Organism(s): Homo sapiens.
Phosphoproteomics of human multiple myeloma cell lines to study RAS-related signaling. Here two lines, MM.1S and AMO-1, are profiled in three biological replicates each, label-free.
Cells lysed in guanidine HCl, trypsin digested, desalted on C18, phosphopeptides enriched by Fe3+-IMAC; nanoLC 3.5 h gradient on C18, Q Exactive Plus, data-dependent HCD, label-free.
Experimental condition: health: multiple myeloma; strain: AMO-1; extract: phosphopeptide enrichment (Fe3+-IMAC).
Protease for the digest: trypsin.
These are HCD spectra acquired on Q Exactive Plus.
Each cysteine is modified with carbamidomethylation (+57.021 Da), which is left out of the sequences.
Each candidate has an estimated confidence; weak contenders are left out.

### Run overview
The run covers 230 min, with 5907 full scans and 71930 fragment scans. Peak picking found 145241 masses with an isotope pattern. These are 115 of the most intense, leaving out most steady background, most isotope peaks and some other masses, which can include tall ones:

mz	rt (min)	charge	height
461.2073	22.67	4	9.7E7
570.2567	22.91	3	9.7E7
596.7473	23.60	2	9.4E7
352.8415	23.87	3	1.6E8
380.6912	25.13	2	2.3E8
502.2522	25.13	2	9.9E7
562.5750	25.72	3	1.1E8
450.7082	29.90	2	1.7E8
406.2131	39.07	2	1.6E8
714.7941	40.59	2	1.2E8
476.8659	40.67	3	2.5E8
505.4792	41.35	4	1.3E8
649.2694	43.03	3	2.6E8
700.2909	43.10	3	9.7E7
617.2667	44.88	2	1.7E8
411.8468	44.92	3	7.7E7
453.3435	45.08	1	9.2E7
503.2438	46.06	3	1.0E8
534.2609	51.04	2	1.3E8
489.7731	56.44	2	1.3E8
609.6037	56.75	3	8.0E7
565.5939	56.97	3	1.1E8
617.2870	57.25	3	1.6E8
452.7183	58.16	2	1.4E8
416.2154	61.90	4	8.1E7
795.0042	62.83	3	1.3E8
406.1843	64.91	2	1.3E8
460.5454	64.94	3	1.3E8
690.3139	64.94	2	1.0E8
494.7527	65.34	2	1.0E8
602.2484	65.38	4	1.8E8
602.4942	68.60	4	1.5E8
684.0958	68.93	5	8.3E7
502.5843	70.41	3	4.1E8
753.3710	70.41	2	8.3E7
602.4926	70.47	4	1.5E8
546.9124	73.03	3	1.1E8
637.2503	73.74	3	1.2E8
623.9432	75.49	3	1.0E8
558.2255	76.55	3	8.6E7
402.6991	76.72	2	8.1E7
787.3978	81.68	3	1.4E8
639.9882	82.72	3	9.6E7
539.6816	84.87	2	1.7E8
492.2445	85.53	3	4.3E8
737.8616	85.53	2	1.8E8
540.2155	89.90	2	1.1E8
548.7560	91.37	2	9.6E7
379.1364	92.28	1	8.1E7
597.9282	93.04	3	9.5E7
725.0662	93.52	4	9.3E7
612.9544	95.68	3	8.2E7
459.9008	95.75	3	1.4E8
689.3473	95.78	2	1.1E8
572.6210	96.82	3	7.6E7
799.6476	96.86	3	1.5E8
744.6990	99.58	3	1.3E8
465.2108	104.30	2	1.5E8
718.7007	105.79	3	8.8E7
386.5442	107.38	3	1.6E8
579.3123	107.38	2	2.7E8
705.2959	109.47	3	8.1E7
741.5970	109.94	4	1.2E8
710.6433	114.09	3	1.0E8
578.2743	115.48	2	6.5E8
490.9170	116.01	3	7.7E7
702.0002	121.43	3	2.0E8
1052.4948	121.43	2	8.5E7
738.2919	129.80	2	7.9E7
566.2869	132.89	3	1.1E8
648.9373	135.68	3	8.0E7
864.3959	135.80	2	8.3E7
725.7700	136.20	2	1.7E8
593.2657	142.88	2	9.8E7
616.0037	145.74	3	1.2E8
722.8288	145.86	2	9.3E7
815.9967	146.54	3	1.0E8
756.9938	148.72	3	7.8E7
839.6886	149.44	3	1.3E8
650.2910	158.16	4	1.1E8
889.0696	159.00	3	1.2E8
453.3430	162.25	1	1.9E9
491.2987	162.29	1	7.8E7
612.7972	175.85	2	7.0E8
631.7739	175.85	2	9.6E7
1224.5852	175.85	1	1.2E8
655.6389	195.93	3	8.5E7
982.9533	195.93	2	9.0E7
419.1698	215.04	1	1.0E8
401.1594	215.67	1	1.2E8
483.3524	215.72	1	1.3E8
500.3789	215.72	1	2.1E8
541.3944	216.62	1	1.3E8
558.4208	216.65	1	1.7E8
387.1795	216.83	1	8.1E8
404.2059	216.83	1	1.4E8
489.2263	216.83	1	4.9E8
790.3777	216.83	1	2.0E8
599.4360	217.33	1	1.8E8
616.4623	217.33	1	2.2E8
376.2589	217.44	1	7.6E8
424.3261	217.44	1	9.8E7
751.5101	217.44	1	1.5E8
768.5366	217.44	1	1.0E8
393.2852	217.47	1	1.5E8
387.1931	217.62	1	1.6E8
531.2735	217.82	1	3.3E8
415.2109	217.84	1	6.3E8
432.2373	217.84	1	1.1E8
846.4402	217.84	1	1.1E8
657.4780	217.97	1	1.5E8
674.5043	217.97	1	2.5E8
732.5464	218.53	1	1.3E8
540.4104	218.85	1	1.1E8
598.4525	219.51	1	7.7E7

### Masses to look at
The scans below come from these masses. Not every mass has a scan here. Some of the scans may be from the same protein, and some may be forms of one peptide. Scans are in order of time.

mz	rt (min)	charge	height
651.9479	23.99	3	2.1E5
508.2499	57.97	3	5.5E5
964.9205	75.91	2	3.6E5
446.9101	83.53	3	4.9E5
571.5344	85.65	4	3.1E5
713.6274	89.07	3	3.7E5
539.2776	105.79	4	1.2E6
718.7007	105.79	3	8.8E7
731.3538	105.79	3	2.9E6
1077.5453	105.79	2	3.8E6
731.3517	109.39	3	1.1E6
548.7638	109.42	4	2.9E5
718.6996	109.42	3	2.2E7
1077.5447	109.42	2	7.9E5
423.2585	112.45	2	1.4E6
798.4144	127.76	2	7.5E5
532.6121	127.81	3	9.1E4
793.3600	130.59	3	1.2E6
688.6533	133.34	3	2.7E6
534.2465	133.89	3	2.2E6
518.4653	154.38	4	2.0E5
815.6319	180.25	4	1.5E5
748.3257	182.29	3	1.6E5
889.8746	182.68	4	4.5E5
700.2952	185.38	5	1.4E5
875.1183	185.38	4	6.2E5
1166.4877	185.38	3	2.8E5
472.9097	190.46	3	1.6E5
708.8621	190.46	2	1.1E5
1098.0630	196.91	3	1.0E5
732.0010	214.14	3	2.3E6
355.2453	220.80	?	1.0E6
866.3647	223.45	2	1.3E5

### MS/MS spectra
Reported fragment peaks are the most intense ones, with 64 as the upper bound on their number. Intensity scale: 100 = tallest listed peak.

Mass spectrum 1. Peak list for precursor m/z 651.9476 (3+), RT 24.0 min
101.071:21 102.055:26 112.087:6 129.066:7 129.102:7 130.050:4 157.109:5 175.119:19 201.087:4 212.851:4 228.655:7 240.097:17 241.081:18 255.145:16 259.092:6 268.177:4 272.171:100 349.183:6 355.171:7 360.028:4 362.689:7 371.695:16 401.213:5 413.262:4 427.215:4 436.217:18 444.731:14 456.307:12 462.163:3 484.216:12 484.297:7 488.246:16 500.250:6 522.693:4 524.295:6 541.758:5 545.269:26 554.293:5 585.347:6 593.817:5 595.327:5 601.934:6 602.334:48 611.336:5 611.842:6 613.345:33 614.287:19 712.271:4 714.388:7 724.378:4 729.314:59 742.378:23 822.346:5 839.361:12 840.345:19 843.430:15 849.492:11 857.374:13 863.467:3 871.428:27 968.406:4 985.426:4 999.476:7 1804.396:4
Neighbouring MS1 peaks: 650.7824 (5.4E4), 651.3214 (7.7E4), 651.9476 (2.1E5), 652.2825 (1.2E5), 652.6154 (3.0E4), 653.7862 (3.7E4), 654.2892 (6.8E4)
Identified fragments:
175.119,y1
272.171,y2
401.213,y3
488.246,y4
545.269,y5
712.271,y6
413.262,b4
484.297,b5
613.345,b6
742.378,b7
371.695,b7^2
871.428,b8
436.217,b8^2
999.476,b9
500.250,b9^2
157.109,y1-H2O
255.145,y2-NH3
614.287,y6-H3PO4
729.314,y7-H3PO4
857.374,y8-H3PO4
985.426,y9-H3PO4
268.177,b2-NH3
595.327,b6-H2O
724.378,b7-H2O
362.689,b7-H2O^2
427.215,b8-H2O^2
456.307,a5
585.347,a6
714.388,a7
843.430,a8
129.066,GA internal
201.087,AE internal
241.081,EE-H2O internal
259.092,EE internal
101.071,imm. Q
102.055,imm. E
112.087,imm. R-NH3
Suggested sequence: RKGAAEEEQQDS[Phospho]GSEPR (prob. 0.99)
Source protein: Probable ATP-dependent RNA helicase DDX41 (DDX41, Q9UJV9)

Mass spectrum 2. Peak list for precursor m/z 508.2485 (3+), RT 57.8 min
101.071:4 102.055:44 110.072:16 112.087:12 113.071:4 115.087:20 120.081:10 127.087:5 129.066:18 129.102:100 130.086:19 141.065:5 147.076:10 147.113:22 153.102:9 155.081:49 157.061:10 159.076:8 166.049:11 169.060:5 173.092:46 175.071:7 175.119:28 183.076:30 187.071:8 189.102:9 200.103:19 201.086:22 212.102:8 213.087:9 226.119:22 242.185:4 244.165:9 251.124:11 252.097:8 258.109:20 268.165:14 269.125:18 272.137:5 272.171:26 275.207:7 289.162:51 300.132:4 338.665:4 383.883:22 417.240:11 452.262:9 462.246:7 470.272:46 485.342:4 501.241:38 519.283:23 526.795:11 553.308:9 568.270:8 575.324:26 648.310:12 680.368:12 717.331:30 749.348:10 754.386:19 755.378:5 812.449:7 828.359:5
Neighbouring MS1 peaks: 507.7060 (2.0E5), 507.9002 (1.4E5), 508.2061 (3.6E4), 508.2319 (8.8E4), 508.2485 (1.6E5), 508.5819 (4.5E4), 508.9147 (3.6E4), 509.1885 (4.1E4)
Identified fragments:
175.119,y1
272.171,y2
470.272,y4
175.071,b2
452.262,y4-H2O
553.308,y5-H3PO4
754.386,y7-H3PO4
526.795,y10-H3PO4^2
575.324,y11-H3PO4^2
157.061,b2-H2O
258.109,b3-H2O
147.076,a2
268.165,PGL internal
112.087,imm. R-NH3
Suggested sequence: SSTPGLKSNT[Phospho]PTPR (prob. 0.85) or SSTPGLKS[Phospho]NTPTPR (prob. 0.15)
Source protein: Transducin-like enhancer protein 3 (TLE3, Q04726)

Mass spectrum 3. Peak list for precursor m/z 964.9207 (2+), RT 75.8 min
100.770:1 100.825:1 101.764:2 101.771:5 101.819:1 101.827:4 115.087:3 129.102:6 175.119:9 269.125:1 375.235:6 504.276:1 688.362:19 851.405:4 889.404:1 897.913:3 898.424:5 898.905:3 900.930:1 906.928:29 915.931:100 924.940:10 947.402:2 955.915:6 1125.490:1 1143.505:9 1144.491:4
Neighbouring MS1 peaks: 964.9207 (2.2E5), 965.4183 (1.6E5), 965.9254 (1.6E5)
Identified fragments:
175.119,y1
375.235,y3
504.276,y4
688.362,y6
851.405,y16-H3PO4^2
269.125,b2-NH3
1143.505,b11-H3PO4
915.931,parent-H3PO4^2
955.915,parent-H2O^2
Suggested sequence: ERESSANNSVS[Phospho]PSESLR (prob. 0.65) or ERESSANNS[Phospho]VSPSESLR (prob. 0.10) or ERESS[Phospho]ANNSVSPSESLR (prob. 0.10) or ERES[Phospho]SANNSVSPSESLR (prob. 0.05)
Source protein: Transducin-like enhancer protein 3 (TLE3, Q04726)

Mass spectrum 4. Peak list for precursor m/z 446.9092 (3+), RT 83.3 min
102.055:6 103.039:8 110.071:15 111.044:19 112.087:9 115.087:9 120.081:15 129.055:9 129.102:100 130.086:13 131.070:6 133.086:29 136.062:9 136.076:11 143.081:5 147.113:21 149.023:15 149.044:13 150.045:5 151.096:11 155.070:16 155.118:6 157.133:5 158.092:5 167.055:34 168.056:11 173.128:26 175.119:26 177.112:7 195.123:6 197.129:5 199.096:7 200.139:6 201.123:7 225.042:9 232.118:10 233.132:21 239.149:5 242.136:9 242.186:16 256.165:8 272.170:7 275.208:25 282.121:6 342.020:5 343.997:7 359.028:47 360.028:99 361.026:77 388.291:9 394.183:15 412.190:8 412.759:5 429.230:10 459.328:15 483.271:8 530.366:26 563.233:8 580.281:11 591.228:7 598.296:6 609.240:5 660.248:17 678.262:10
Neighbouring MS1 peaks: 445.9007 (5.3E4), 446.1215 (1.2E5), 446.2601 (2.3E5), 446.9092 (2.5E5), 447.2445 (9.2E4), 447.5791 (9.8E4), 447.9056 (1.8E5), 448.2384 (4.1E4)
Identified fragments:
147.113,y1
275.208,y2
388.291,y3
459.328,y4
530.366,y5
609.240,b5
129.102,y1-H2O
130.086,y1-NH3
412.190,b4-H3PO4
591.228,b5-H2O
598.296,b6-H3PO4
678.262,b6-H2O
102.055,a1
112.087,imm. R-NH3
Suggested sequence: ERS[Phospho]GVSLAALKK (prob. 0.95)
Source protein: Histone H1.4 (H1-4, P10412) (or a close relative)

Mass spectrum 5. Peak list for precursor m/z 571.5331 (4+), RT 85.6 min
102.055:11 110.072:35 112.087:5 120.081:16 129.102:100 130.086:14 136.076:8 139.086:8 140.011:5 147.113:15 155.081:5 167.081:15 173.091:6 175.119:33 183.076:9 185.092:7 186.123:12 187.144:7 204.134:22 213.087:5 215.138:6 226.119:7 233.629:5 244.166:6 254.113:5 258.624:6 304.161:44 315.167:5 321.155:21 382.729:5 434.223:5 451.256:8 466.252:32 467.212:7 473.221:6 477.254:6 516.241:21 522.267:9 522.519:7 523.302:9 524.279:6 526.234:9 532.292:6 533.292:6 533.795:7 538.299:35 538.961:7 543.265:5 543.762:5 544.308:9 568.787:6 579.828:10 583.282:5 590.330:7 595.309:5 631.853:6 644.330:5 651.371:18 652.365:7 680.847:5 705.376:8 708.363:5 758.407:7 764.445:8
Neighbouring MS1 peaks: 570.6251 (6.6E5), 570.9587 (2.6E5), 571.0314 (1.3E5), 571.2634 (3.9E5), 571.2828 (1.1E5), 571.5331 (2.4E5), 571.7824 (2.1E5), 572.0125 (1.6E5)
Identified fragments:
175.119,y1
466.252,y4
233.629,y4^2
651.371,y6
764.445,y7
382.729,y7^2
451.256,y8^2
579.828,y11^2
758.407,y14^2
183.076,b2-H2O
102.055,a1
173.091,a2
110.072,imm. H
112.087,imm. R-NH3
Suggested sequence: EAS[Phospho]PSTLNDKSGLHLGKPGHR at M+2 (prob. 0.55) or EASPS[Phospho]TLNDKSGLHLGKPGHR at M+2 (prob. 0.20) or EASPST[Phospho]LNDKSGLHLGKPGHR at M+2 (prob. 0.10)
Source protein: Ataxin-1 (ATXN1, P54253)

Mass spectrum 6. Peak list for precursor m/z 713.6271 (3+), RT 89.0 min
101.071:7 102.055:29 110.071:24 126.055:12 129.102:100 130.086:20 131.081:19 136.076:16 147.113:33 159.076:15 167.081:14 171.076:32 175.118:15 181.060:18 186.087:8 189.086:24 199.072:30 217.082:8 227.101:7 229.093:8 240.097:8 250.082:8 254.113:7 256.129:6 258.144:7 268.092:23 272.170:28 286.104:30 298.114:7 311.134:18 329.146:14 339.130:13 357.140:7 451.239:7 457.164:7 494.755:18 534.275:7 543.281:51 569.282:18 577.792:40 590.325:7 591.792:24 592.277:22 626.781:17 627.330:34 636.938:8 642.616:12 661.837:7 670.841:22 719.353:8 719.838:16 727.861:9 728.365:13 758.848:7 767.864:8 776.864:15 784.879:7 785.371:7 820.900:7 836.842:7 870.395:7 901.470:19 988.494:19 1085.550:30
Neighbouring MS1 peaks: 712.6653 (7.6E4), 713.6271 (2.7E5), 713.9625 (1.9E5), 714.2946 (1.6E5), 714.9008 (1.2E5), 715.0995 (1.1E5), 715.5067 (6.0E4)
Identified fragments:
147.113,y1
590.325,y5
592.277,y10^2
217.082,b2
129.102,y1-H2O
130.086,y1-NH3
258.144,y2-H2O
901.470,y8-H3PO4
451.239,y8-H3PO4^2
494.755,y9-H3PO4^2
1085.550,y10-H3PO4
543.281,y10-H3PO4^2
626.781,y11-H3PO4^2
719.838,y13-H3PO4^2
199.072,b2-H2O
286.104,b3-H2O
357.140,b4-H2O
102.055,a1
189.086,a2
Suggested sequence: ESSANNSVS[Phospho]PSES[Phospho]LRASEK (prob. 0.85) or ESSANNSVS[Phospho]PS[Phospho]ESLRASEK (prob. 0.05)
Source protein: Transducin-like enhancer protein 3 (TLE3, Q04726)

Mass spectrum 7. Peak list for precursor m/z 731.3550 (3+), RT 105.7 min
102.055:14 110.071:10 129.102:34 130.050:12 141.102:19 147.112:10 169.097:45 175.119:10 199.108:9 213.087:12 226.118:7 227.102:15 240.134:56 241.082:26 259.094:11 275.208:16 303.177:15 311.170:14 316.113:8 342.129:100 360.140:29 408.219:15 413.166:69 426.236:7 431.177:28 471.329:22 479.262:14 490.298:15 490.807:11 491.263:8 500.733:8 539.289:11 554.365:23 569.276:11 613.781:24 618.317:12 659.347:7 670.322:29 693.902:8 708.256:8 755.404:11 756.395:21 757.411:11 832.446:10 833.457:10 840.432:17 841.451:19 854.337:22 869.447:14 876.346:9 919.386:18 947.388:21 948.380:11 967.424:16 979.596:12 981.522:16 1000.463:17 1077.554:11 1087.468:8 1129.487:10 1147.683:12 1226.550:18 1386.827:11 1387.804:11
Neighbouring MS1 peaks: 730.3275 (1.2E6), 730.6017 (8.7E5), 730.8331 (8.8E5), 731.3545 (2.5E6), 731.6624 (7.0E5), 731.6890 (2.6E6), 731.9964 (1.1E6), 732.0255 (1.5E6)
Identified fragments:
147.112,y1
275.208,y2
471.329,y4
1077.554,y9
539.289,y9^2
708.256,b7
876.346,b9
947.388,b10
129.102,y1-H2O
554.365,y5-H3PO4
979.596,y9-H3PO4
490.298,y9-H3PO4^2
1147.683,y11-H3PO4
1386.827,y14-H3PO4
693.902,y14-H3PO4^2
919.386,a10
102.055,imm. E
Suggested sequence: S[Phospho]ETAPAAPAAPAPAEKT[Phospho]PVKK (prob. 0.75) or SET[Phospho]APAAPAAPAPAEKT[Phospho]PVKK (prob. 0.15)
Source protein: Histone H1.4 (H1-4, P10412)

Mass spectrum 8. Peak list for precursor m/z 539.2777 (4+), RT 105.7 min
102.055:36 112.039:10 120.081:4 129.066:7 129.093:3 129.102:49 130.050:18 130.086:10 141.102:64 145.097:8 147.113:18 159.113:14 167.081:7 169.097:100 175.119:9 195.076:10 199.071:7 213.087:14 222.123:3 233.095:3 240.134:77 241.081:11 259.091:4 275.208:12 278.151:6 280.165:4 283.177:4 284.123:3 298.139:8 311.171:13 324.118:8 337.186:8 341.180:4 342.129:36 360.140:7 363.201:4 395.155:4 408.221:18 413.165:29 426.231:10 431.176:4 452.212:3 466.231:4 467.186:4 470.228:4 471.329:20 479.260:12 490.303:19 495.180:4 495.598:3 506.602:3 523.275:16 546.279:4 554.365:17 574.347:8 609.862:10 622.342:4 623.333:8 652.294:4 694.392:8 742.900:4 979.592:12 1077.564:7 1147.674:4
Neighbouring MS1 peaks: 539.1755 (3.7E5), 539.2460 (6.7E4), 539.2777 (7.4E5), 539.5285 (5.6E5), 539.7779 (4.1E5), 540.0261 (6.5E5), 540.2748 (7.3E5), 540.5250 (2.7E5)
Identified fragments:
147.113,y1
275.208,y2
471.329,y4
1077.564,y9
623.333,y11^2
742.900,y14^2
495.598,y14^3
130.050,b1
259.091,b2
360.140,b3
431.176,b4
129.102,y1-H2O
130.086,y1-NH3
554.365,y5-H3PO4
979.592,y9-H3PO4
490.303,y9-H3PO4^2
1147.674,y11-H3PO4
574.347,y11-H3PO4^2
609.862,y12-H3PO4^2
241.081,b2-H2O
342.129,b3-H2O
413.165,b4-H2O
652.294,b7-H2O
102.055,a1
240.134,APA internal
298.139,PAE internal
311.171,APAA internal
337.186,PAAP internal
341.180,TAPA internal
408.221,PAAPA internal
426.231,PAEK internal
466.231,PAPAE internal
479.260,PAAPAA internal
Suggested sequence: [Acetyl]-SETAPAAPAAPAPAEKT[Phospho]PVKK (prob. 0.99)
Source protein: Histone H1.4 (H1-4, P10412)

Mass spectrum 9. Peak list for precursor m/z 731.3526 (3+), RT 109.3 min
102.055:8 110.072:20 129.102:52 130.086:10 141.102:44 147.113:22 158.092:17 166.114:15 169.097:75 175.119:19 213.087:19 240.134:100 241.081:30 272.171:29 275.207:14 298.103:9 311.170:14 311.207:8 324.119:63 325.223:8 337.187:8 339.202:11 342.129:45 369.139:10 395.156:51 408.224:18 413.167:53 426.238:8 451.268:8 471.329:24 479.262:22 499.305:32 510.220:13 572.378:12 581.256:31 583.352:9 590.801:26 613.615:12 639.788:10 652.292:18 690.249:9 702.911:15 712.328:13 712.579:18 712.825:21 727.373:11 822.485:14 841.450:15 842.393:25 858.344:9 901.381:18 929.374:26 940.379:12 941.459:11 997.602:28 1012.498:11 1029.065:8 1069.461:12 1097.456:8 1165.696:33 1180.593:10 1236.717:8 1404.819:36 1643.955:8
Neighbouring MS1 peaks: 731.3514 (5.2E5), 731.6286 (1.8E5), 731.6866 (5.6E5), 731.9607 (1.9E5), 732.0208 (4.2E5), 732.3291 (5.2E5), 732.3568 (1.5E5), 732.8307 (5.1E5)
Compared with scan 8, the neutral mass is about 37.95 Da heavier. The peaks in common include that scan's y1, y2 and y4.
Identified fragments:
147.113,y1
275.207,y2
471.329,y4
572.378,y5
997.602,y9
499.305,y9^2
1165.696,y11
583.352,y11^2
1236.717,y12
1404.819,y14
702.911,y14^2
1643.955,y17
822.485,y17^2
129.102,y1-H2O
130.086,y1-NH3
690.249,b7-H3PO4
858.344,b9-H3PO4
929.374,b10-H3PO4
1097.456,b12-H3PO4
901.381,b18-NH3^2
240.134,APA internal
311.170,APAA internal
325.223,PVK internal
337.187,PAAP internal
408.224,PAAPA internal
479.262,PAAPAA internal
102.055,imm. E
Suggested sequence: S[Phospho]ET[Phospho]APAAPAAPAPAEKTPVKK (prob. 0.90)
Source protein: Histone H1.4 (H1-4, P10412)

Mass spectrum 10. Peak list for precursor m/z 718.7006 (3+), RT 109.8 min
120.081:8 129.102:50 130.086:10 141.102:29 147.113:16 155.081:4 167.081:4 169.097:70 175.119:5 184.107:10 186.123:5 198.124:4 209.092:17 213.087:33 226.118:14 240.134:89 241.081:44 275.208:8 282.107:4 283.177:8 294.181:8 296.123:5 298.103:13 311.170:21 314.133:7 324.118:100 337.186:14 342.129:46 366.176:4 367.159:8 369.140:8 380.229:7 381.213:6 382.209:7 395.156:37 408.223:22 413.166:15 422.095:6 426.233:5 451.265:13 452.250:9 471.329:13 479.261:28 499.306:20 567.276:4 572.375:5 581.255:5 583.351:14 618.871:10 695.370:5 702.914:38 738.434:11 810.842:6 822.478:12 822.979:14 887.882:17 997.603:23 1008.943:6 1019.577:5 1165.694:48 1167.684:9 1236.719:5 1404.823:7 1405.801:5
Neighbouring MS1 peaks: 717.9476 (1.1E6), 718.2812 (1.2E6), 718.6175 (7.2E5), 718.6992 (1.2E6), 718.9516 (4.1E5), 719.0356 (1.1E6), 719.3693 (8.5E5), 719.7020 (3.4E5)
The same neutral mass as scan 8, at another charge, but 4 min later. A modification may sit on another residue here, which would move the fragments between the two sites. Recurring here: that scan's y1, y2 and y4.
Identified fragments:
147.113,y1
275.208,y2
471.329,y4
572.375,y5
997.603,y9
499.306,y9^2
1165.694,y11
583.351,y11^2
618.871,y12^2
1404.823,y14
702.914,y14^2
738.434,y15^2
822.478,y17^2
129.102,y1-H2O
130.086,y1-NH3
241.081,b2-H3PO4
342.129,b3-H3PO4
422.095,b3-H2O
413.166,b4-H3PO4
581.255,b6-H3PO4
240.134,APA internal
311.170,APAA internal
337.186,PAAP internal
408.223,PAAPA internal
426.233,PAEK internal
479.261,PAAPAA internal
822.979,y17^2+i
Suggested sequence: [Acetyl]-S[Phospho]ETAPAAPAAPAPAEKTPVKK (prob. 0.90) or [Acetyl]-SET[Phospho]APAAPAAPAPAEKTPVKK (prob. 0.05)
Source protein: Histone H1.4 (H1-4, P10412)

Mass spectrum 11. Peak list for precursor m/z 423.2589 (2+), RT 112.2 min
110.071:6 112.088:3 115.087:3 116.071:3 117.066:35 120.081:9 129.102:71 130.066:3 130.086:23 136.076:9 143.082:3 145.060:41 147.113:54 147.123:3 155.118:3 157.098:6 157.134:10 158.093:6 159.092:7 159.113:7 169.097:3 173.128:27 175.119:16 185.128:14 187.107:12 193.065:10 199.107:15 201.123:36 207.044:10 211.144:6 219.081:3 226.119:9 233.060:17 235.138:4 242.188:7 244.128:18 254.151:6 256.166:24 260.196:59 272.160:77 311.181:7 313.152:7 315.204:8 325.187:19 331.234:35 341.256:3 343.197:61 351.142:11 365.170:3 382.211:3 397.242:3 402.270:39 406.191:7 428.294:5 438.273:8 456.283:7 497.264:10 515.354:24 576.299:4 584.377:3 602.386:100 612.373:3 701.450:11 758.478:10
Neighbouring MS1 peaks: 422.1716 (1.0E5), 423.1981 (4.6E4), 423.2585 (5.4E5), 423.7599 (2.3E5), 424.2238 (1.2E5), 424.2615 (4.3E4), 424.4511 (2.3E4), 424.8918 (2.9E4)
Identified fragments:
147.113,y1
260.196,y2
331.234,y3
402.270,y4
515.354,y5
602.386,y6
701.450,y7
758.478,y8
145.060,b2
244.128,b3
129.102,y1-H2O
130.086,y1-NH3
242.188,y2-H2O
584.377,y6-H2O
226.119,b3-H2O
313.152,b4-H2O
117.066,a2
115.087,AA-CO internal
143.082,AA internal
157.098,GV internal
157.134,LA-CO internal
159.113,VS-CO internal
169.097,VS-H2O internal
173.128,SL-CO internal
185.128,LA internal
187.107,VS internal
201.123,SL internal
254.151,SLA-H2O internal
256.166,LAA internal
272.160,SLA internal
343.197,SLAA internal
Suggested sequence: SGVSLAALK (prob. 0.99)
Source protein: Histone H1.4 (H1-4, P10412) (or a close relative)

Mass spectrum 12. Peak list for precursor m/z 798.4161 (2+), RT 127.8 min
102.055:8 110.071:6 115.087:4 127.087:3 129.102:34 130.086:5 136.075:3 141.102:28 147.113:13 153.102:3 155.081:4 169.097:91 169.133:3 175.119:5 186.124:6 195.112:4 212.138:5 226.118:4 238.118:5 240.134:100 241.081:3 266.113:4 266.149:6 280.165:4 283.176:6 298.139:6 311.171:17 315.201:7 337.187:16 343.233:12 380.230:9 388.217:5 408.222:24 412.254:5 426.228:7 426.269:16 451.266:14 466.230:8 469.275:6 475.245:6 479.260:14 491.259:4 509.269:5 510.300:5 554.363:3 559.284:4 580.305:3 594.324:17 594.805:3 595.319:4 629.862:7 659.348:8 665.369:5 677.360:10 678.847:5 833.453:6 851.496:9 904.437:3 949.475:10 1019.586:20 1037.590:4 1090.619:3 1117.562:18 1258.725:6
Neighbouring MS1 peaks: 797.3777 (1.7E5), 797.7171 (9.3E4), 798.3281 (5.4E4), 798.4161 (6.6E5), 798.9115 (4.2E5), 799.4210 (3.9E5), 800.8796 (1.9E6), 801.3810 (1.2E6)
Identified fragments:
147.113,y1
343.233,y3
949.475,y8
475.245,y8^2
1117.562,y10
559.284,y10^2
594.805,y11^2
678.847,y13^2
169.097,b2
240.134,b3
337.187,b4
408.222,b5
479.260,b6
129.102,y1-H2O
130.086,y1-NH3
426.269,y4-H3PO4
554.363,y5-H3PO4
851.496,y8-H3PO4
1019.586,y10-H3PO4
510.300,y10-H3PO4^2
1090.619,y11-H3PO4
1258.725,y13-H3PO4
629.862,y13-H3PO4^2
141.102,a2
212.138,a3
380.230,a5
451.266,a6
266.149,PAP internal
298.139,PAE internal
311.171,AAPA internal
466.230,PAPAE internal
594.324,PAPAEK internal
102.055,imm. E
Suggested sequence: PAAPAAPAPAEKT[Phospho]PVK (prob. 0.99)
Source protein: Histone H1.4 (H1-4, P10412)

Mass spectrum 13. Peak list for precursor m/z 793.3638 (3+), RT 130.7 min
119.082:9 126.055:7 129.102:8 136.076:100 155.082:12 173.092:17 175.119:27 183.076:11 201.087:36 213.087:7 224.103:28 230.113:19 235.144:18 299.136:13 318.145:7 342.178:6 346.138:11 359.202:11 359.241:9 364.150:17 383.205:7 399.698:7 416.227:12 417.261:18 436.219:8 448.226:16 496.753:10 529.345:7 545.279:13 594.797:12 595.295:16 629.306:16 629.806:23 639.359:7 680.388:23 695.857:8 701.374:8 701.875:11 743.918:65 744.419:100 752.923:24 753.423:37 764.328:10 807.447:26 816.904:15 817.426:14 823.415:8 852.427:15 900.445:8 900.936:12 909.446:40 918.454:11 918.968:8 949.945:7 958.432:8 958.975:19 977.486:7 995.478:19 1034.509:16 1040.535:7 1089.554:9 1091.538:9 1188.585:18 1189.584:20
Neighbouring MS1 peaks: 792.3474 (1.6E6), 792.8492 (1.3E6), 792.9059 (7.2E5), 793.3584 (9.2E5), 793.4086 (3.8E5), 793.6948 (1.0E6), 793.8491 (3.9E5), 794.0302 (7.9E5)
Identified fragments:
175.119,y1
359.202,y3
995.478,y9
958.432,y17^2
201.087,b2
364.150,b3
342.178,y3-NH3
695.857,y13-H3PO4^2
816.904,y15-H3PO4^2
852.427,y16-H3PO4^2
909.446,y17-H3PO4^2
958.975,y18-H3PO4^2
183.076,b2-H2O
346.138,b3-H2O
173.092,a2
136.076,imm. Y
Suggested sequence: EAYVNANQARVS[Phospho]PSTSYTPSR (prob. 0.85)
Source protein: Mini-chromosome maintenance complex-binding protein (MCMBP, Q9BTE3)

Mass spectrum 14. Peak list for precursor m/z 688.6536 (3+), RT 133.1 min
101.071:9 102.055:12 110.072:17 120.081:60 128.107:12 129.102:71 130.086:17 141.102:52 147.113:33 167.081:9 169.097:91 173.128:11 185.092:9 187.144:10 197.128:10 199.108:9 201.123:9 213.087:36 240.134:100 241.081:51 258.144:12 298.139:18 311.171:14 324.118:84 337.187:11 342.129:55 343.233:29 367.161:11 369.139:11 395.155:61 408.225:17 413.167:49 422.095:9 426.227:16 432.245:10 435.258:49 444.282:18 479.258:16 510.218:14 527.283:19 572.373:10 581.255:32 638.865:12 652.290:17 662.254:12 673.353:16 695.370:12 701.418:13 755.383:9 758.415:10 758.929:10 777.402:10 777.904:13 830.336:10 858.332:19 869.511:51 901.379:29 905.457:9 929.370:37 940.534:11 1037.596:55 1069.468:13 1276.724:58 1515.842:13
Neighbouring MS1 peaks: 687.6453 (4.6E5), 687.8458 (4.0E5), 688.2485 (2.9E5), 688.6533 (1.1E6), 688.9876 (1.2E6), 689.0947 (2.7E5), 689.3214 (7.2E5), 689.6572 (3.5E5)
Compared with scan 9, this peptide measures about 128.10 Da lighter. Shared peaks include scan 9's y1. Shifted by that mass, divided by the ion's charge: that scan's y4 to 343.233 (y3 here), y5 to 444.282 (y4 here), y9 to 869.511 (y8 here), y9^2 to 435.258 (y8^2 here), y11 to 1037.596 (y10 here).
Identified fragments:
147.113,y1
343.233,y3
444.282,y4
572.373,y5
701.418,y6
869.511,y8
435.258,y8^2
1037.596,y10
1276.724,y13
638.865,y13^2
1515.842,y16
129.102,y1-H2O
130.086,y1-NH3
858.332,b9-H3PO4
929.370,b10-H3PO4
901.379,b18-NH3^2
240.134,APA internal
298.139,PAE internal
311.171,APAA internal
337.187,PAAP internal
408.225,PAAPA internal
479.258,PAAPAA internal
527.283,PAEKT internal
102.055,imm. E
Suggested sequence: S[Phospho]ET[Phospho]APAAPAAPAPAEKTPVK (prob. 0.99)
Source protein: Histone H1.4 (H1-4, P10412)

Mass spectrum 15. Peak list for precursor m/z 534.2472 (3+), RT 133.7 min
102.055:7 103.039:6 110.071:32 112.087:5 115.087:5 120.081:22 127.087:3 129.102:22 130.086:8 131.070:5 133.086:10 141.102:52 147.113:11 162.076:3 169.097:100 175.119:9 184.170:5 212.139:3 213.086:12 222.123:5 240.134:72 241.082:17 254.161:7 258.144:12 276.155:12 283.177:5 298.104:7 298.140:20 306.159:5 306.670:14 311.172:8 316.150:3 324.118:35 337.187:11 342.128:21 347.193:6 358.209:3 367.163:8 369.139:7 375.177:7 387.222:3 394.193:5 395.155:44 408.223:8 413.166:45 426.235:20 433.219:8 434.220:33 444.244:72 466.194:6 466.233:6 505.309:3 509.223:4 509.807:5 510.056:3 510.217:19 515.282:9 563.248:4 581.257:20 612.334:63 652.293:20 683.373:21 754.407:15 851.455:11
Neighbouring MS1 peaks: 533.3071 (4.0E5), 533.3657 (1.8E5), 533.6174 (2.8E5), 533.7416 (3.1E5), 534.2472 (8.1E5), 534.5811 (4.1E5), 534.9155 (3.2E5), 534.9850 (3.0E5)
Against scan 10, this peptide measures about 553.36 Da lighter. The peaks in common include that scan's y1. Moved by the same mass, divided by the ion's charge: that scan's y9 to 444.244 (y4 here), y11 to 612.334 (y6 here), y11^2 to 306.670 (y6^2 here), y14 to 851.455 (y9 here), y14^2 to 426.235 (y9^2 here).
Identified fragments:
147.113,y1
276.155,y2
347.193,y3
444.244,y4
515.282,y5
258.144,y5^2
612.334,y6
306.670,y6^2
683.373,y7
754.407,y8
851.455,y9
426.235,y9^2
129.102,y1-H2O
130.086,y1-NH3
241.082,b2-H3PO4
342.128,b3-H3PO4
413.166,b4-H3PO4
510.217,b5-H3PO4
581.257,b6-H3PO4
652.293,b7-H3PO4
240.134,APA internal
298.140,PAE internal
311.172,APAA internal
337.187,PAAP internal
408.223,PAAPA internal
102.055,imm. E
Suggested sequence: [Acetyl]-S[Phospho]ETAPAAPAAPAPAEK (prob. 0.55) or [Acetyl]-SET[Phospho]APAAPAAPAPAEK (prob. 0.45)
Source protein: Histone H1.4 (H1-4, P10412)

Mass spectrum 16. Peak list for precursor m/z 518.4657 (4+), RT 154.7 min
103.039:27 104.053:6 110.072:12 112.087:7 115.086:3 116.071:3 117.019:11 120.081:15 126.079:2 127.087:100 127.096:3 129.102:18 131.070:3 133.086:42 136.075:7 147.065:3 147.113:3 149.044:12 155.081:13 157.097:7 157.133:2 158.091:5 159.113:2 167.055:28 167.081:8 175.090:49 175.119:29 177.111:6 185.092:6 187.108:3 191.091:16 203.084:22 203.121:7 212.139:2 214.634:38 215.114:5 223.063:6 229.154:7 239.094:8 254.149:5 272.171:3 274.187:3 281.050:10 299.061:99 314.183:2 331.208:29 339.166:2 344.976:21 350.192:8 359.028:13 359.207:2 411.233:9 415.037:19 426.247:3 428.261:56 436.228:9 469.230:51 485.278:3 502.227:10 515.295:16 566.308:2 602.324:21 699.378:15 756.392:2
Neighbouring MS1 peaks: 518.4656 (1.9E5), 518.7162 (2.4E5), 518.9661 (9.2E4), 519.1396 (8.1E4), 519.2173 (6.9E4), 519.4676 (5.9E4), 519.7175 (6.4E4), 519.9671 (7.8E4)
Identified fragments: none made
Suggested sequence: no confident match

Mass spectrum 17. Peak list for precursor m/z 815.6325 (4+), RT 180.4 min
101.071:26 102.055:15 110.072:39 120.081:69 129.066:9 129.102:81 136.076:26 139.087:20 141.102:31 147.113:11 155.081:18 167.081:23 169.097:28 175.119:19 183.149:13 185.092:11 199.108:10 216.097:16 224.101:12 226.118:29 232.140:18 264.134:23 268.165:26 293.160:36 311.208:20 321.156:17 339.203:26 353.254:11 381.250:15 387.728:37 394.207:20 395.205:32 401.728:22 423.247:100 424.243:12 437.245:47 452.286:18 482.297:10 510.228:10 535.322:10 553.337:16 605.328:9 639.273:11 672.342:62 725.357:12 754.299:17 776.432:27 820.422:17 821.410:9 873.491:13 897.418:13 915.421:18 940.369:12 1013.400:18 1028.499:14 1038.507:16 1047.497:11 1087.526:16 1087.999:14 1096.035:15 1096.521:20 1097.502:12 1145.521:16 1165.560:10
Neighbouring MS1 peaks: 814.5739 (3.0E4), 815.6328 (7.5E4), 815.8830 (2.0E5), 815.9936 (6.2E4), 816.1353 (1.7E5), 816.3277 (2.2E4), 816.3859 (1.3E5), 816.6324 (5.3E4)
Identified fragments:
175.119,y1
232.140,y2
672.342,y6
1013.400,y9
169.097,b2
226.118,b3
339.203,b4
452.286,b5
553.337,b6
1165.560,b12
915.421,y9-H3PO4
1096.035,y20-H3PO4^2
535.322,b6-H2O
776.432,b9-H3PO4
141.102,a2
311.208,a4
268.165,PGL internal
381.250,PGLI internal
394.207,PPAQ internal
482.297,PGLIT internal
101.071,imm. Q
110.072,imm. H
136.076,imm. Y
Suggested sequence: APGLITPGS[Phospho]PPPAQQNQYVHISSS[Phospho]PQNTGR (prob. 0.50) or APGLITPGS[Phospho]PPPAQQNQYVHIS[Phospho]SSPQNTGR (prob. 0.15) or APGLITPGS[Phospho]PPPAQQNQYVHISS[Phospho]SPQNTGR (prob. 0.15)
Source protein: Ataxin-1 (ATXN1, P54253)

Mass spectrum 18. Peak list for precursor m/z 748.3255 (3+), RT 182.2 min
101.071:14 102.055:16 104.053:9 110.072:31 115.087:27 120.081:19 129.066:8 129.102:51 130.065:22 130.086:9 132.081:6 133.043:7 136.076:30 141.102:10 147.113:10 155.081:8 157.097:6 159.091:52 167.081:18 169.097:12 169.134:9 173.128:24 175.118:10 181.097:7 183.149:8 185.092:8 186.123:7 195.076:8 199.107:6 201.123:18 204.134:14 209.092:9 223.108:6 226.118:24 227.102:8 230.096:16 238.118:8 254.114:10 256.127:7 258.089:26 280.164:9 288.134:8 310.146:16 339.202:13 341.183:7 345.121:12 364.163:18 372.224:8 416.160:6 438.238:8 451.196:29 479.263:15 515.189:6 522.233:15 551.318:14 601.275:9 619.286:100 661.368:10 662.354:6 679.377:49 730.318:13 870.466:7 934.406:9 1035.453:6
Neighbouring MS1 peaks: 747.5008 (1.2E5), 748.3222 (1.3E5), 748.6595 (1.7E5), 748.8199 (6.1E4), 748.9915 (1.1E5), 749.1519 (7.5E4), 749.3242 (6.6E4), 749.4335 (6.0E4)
Identified fragments:
147.113,y1
204.134,y2
364.163,y3
451.196,y4
522.233,y5
619.286,y6
310.146,y6^2
934.406,y8
1035.453,y9
201.123,b2
129.102,y1-H2O
130.086,y1-NH3
186.123,y2-H2O
601.275,y6-H2O
730.318,y7-H2O
341.183,b4-H3PO4
438.238,b5-H3PO4
551.318,b6-H3PO4
679.377,b7-H3PO4
173.128,a2
141.102,PA-CO internal
169.097,PA internal
199.107,EP-CO internal
209.092,EP-H2O internal
226.118,QP internal
227.102,EP internal
230.096,PC-CO internal
238.118,PAS-H2O internal
256.127,PAS internal
258.089,PC internal
288.134,TW internal
339.202,PLQ internal
345.121,PCS internal
416.160,PASC internal
101.071,imm. Q
102.055,imm. E
133.043,imm. C(cam)
159.091,imm. W
Suggested sequence: SLAS[Phospho]PLQPCSSTWEPASCGK (prob. 0.95)
Source protein: Transcriptional activator Myb (MYB, P10242)

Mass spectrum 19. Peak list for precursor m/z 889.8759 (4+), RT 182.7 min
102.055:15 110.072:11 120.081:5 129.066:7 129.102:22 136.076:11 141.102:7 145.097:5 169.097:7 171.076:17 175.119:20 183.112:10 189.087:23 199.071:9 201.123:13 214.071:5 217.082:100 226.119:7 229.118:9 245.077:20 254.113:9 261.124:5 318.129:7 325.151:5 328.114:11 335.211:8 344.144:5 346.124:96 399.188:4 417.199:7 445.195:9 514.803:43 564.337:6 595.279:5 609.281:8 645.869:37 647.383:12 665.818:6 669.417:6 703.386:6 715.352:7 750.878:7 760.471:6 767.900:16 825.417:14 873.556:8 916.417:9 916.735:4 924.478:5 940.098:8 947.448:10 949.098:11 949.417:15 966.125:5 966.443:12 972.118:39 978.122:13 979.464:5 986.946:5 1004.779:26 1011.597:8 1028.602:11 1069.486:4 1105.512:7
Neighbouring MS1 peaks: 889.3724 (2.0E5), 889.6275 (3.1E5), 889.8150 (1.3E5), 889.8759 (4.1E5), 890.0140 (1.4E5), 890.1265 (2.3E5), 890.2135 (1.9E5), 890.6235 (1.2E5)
Identified fragments:
175.119,y1
669.417,y5
335.211,y5^2
1028.602,y8
514.803,y8^2
564.337,y9^2
645.869,y10^2
703.386,y11^2
767.900,y12^2
825.417,y13^2
947.448,y15^2
1069.486,y17^2
217.082,b2
346.124,b3
445.195,b4
199.071,b2-H2O
328.114,b3-H2O
189.087,a2
318.129,a3
417.199,a4
129.066,AG internal
141.102,PA-CO internal
169.097,PA internal
201.123,EV-CO internal
226.119,PAG internal
229.118,EV internal
245.077,DE internal
261.124,PY internal
344.144,DEV internal
102.055,imm. E
136.076,imm. Y
Suggested sequence: TDEVPAGGS[Phospho]RS[Phospho]EAEDEDDEDYVPYVPLRQR at M+2 (prob. 0.90)
Source protein: Probable ATP-dependent RNA helicase DDX41 (DDX41, Q9UJV9)

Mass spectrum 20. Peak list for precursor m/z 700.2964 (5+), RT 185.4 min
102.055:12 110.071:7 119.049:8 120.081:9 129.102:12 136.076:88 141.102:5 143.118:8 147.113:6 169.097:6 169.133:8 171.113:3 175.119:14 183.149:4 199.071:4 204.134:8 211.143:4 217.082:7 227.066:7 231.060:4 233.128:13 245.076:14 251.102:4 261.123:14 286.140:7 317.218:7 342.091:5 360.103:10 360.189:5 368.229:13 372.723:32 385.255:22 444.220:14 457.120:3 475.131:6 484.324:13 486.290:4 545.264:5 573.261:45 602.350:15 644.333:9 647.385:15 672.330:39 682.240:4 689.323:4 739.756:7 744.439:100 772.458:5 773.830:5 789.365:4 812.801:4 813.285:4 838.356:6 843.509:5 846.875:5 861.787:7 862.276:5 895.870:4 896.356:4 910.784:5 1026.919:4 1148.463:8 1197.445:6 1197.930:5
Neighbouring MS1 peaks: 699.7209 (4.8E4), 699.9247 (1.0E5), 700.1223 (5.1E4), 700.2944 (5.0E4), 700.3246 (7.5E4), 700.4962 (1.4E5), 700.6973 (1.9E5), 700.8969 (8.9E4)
Identified fragments:
175.119,y1
385.255,y3
484.324,y4
647.385,y5
744.439,y6
372.723,y6^2
843.509,y7
444.220,b4
573.261,b5
672.330,b6
368.229,y3-NH3
773.830,b15-H3PO4^2
838.356,b16-H3PO4^2
895.870,b17-H3PO4^2
1197.445,b22-H3PO4^2
545.264,a5
644.333,a6
141.102,PA-CO internal
169.097,PA internal
183.149,PL-CO internal
199.071,TD-H2O internal
211.143,PL internal
217.082,TD internal
227.066,DE-H2O internal
231.060,DD internal
233.128,PY-CO internal
245.076,DE internal
261.123,PY internal
342.091,DED-H2O internal
360.103,DED internal
360.189,YVP internal
475.131,DEDD internal
102.055,imm. E
136.076,imm. Y
Suggested sequence: ARTDEVPAGGS[Phospho]RS[Phospho]EAEDEDDEDYVPYVPLR (prob. 0.90)
Source protein: Probable ATP-dependent RNA helicase DDX41 (DDX41, Q9UJV9)

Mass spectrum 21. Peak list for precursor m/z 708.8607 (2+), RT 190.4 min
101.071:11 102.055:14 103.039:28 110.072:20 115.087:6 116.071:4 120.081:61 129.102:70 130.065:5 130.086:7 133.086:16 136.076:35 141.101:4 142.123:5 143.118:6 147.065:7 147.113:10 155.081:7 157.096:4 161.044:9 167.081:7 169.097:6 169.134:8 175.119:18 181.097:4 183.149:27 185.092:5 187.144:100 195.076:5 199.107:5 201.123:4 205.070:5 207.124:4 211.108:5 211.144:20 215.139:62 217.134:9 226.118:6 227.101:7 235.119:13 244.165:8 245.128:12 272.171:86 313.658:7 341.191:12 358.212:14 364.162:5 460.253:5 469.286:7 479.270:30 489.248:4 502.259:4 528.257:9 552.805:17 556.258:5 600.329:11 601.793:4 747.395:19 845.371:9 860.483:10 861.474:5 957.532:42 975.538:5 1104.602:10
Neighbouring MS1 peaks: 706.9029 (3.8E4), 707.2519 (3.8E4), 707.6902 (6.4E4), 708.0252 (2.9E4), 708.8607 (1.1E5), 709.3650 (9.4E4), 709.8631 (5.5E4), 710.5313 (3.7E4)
Identified fragments:
175.119,y1
272.171,y2
845.371,y6
528.257,y8^2
601.793,y9^2
215.139,b2
341.191,y3-H3PO4
469.286,y4-H3PO4
600.329,y5-H3PO4
747.395,y6-H3PO4
860.483,y7-H3PO4
957.532,y8-H3PO4
479.270,y8-H3PO4^2
1104.602,y9-H3PO4
552.805,y9-H3PO4^2
187.144,a2
183.149,PL-CO internal
211.144,PL internal
217.134,FP-CO internal
245.128,FP internal
358.212,IFP internal
120.081,imm. F
Suggested sequence: TIFPLFMKS[Phospho]PR (prob. 0.99)
Source protein: Beta-catenin-like protein 1 (CTNNBL1, Q8WYA6)

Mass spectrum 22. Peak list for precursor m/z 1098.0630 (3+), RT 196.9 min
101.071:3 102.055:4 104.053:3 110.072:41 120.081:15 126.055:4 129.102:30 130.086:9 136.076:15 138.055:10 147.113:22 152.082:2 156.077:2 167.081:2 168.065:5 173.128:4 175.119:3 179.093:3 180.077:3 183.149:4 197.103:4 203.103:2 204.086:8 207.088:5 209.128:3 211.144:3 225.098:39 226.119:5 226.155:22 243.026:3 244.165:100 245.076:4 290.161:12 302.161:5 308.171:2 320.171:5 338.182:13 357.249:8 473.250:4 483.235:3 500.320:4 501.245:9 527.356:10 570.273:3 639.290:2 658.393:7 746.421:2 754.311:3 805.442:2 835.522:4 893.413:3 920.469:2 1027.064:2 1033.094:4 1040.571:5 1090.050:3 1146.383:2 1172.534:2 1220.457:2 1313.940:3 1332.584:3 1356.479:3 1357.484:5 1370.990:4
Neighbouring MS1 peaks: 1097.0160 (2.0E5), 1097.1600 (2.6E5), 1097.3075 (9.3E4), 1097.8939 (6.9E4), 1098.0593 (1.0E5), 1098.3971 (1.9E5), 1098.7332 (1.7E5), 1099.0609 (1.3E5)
Identified fragments:
147.113,y1
244.165,y2
357.249,y3
527.356,y5
805.442,y7
920.469,y8
1332.584,y11
225.098,b2
338.182,b3
501.245,b4
129.102,y1-H2O
130.086,y1-NH3
226.155,y2-H2O
1220.457,y20-H2O^2
207.088,b2-H2O
320.171,b3-H2O
483.235,b4-H2O
197.103,a2
473.250,a4
183.149,LP-CO internal
211.144,LP internal
245.076,DE internal
102.055,imm. E
104.053,imm. M
110.072,imm. H
120.081,imm. F
136.076,imm. Y
Suggested sequence: HSIYS[Phospho]S[Phospho]DEDDEDFEMCDHDYDGLLPK (prob. 0.90)
Source protein: Transcriptional activator Myb (MYB, P10242)

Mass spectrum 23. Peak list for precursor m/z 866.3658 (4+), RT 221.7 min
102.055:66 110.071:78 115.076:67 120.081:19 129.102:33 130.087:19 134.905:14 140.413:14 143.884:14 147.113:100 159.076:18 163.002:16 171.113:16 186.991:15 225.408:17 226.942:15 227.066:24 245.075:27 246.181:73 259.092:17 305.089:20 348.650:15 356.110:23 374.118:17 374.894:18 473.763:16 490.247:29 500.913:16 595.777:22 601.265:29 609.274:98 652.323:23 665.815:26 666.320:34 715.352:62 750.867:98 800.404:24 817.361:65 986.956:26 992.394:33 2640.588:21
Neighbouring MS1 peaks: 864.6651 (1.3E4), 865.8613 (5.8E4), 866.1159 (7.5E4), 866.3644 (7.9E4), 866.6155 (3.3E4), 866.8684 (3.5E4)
Identified fragments: none made
Suggested sequence: not identified

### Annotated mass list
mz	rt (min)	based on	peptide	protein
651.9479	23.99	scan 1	RKGAAEEEQQDS[Phospho]GSEPR	DDX41
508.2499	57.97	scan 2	SSTPGLKSNT[Phospho]PTPR (site uncertain)	TLE3
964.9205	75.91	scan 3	ERESSANNSVS[Phospho]PSESLR (site uncertain)	TLE3
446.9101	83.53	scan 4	ERS[Phospho]GVSLAALKK	H1-4 (or a close relative)
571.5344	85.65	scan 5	EAS[Phospho]PSTLNDKSGLHLGKPGHR at M+2 (site uncertain)	ATXN1
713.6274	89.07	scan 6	ESSANNSVS[Phospho]PSES[Phospho]LRASEK (site uncertain)	TLE3
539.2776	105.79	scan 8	[Acetyl]-SETAPAAPAAPAPAEKT[Phospho]PVKK	H1-4
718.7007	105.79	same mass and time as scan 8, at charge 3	[Acetyl]-SETAPAAPAAPAPAEKT[Phospho]PVKK	H1-4
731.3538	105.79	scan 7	S[Phospho]ETAPAAPAAPAPAEKT[Phospho]PVKK (site uncertain)	H1-4
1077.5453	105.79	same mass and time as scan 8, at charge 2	[Acetyl]-SETAPAAPAAPAPAEKT[Phospho]PVKK	H1-4
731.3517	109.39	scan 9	S[Phospho]ET[Phospho]APAAPAAPAPAEKTPVKK	H1-4
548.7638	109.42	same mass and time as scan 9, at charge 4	S[Phospho]ET[Phospho]APAAPAAPAPAEKTPVKK	H1-4
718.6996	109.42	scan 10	[Acetyl]-S[Phospho]ETAPAAPAAPAPAEKTPVKK (site uncertain)	H1-4
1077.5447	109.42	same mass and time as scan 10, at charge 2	[Acetyl]-S[Phospho]ETAPAAPAAPAPAEKTPVKK (site uncertain)	H1-4
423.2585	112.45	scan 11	SGVSLAALK	H1-4 (or a close relative)
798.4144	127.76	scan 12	PAAPAAPAPAEKT[Phospho]PVK	H1-4
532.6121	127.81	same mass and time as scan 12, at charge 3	PAAPAAPAPAEKT[Phospho]PVK	H1-4
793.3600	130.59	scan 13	EAYVNANQARVS[Phospho]PSTSYTPSR	MCMBP
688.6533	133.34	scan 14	S[Phospho]ET[Phospho]APAAPAAPAPAEKTPVK	H1-4
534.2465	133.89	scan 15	[Acetyl]-S[Phospho]ETAPAAPAAPAPAEK (site uncertain)	H1-4
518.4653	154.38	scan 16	unknown	-
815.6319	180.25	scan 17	APGLITPGS[Phospho]PPPAQQNQYVHISSS[Phospho]PQNTGR (site uncertain)	ATXN1
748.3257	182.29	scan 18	SLAS[Phospho]PLQPCSSTWEPASCGK	MYB
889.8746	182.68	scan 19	TDEVPAGGS[Phospho]RS[Phospho]EAEDEDDEDYVPYVPLRQR at M+2	DDX41
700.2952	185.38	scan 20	ARTDEVPAGGS[Phospho]RS[Phospho]EAEDEDDEDYVPYVPLR	DDX41
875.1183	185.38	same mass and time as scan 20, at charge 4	ARTDEVPAGGS[Phospho]RS[Phospho]EAEDEDDEDYVPYVPLR	DDX41
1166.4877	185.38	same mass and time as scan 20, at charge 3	ARTDEVPAGGS[Phospho]RS[Phospho]EAEDEDDEDYVPYVPLR	DDX41
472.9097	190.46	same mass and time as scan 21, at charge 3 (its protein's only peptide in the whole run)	TIFPLFMKS[Phospho]PR	CTNNBL1 (rests on one peptide)
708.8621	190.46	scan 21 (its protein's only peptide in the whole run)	TIFPLFMKS[Phospho]PR	CTNNBL1 (rests on one peptide)
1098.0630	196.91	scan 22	HSIYS[Phospho]S[Phospho]DEDDEDFEMCDHDYDGLLPK	MYB
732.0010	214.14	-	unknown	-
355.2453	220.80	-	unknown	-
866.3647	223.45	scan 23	unknown	-

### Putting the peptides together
- Scans 1, 19 and 20: 3 peptides of Probable ATP-dependent RNA helicase DDX41 (DDX41, Q9UJV9). These scans cover residues 11-42 and 55-71 of its 622 residues.
- Scans 2, 3 and 6: 3 peptides of Transducin-like enhancer protein 3 (TLE3, Q04726). These scans cover residues 193-213 and 310-323 of its 772 residues.
- Scans 4, 7, 8, 9, 10, 11, 12, 14 and 15: 6 peptides of Histone H1.4 (H1-4, P10412). These scans cover residues 2-22 and 53-64 of its 219 residues. 2 of the peptides could also come from a close relative.
- Scans 5 and 17: 2 peptides of Ataxin-1 (ATXN1, P54253). These scans cover residues 230-259 and 404-424 of its 815 residues.
- Scans 18 and 22: 2 peptides of Transcriptional activator Myb (MYB, P10242). These scans cover residues 7-32 and 596-615 of its 640 residues.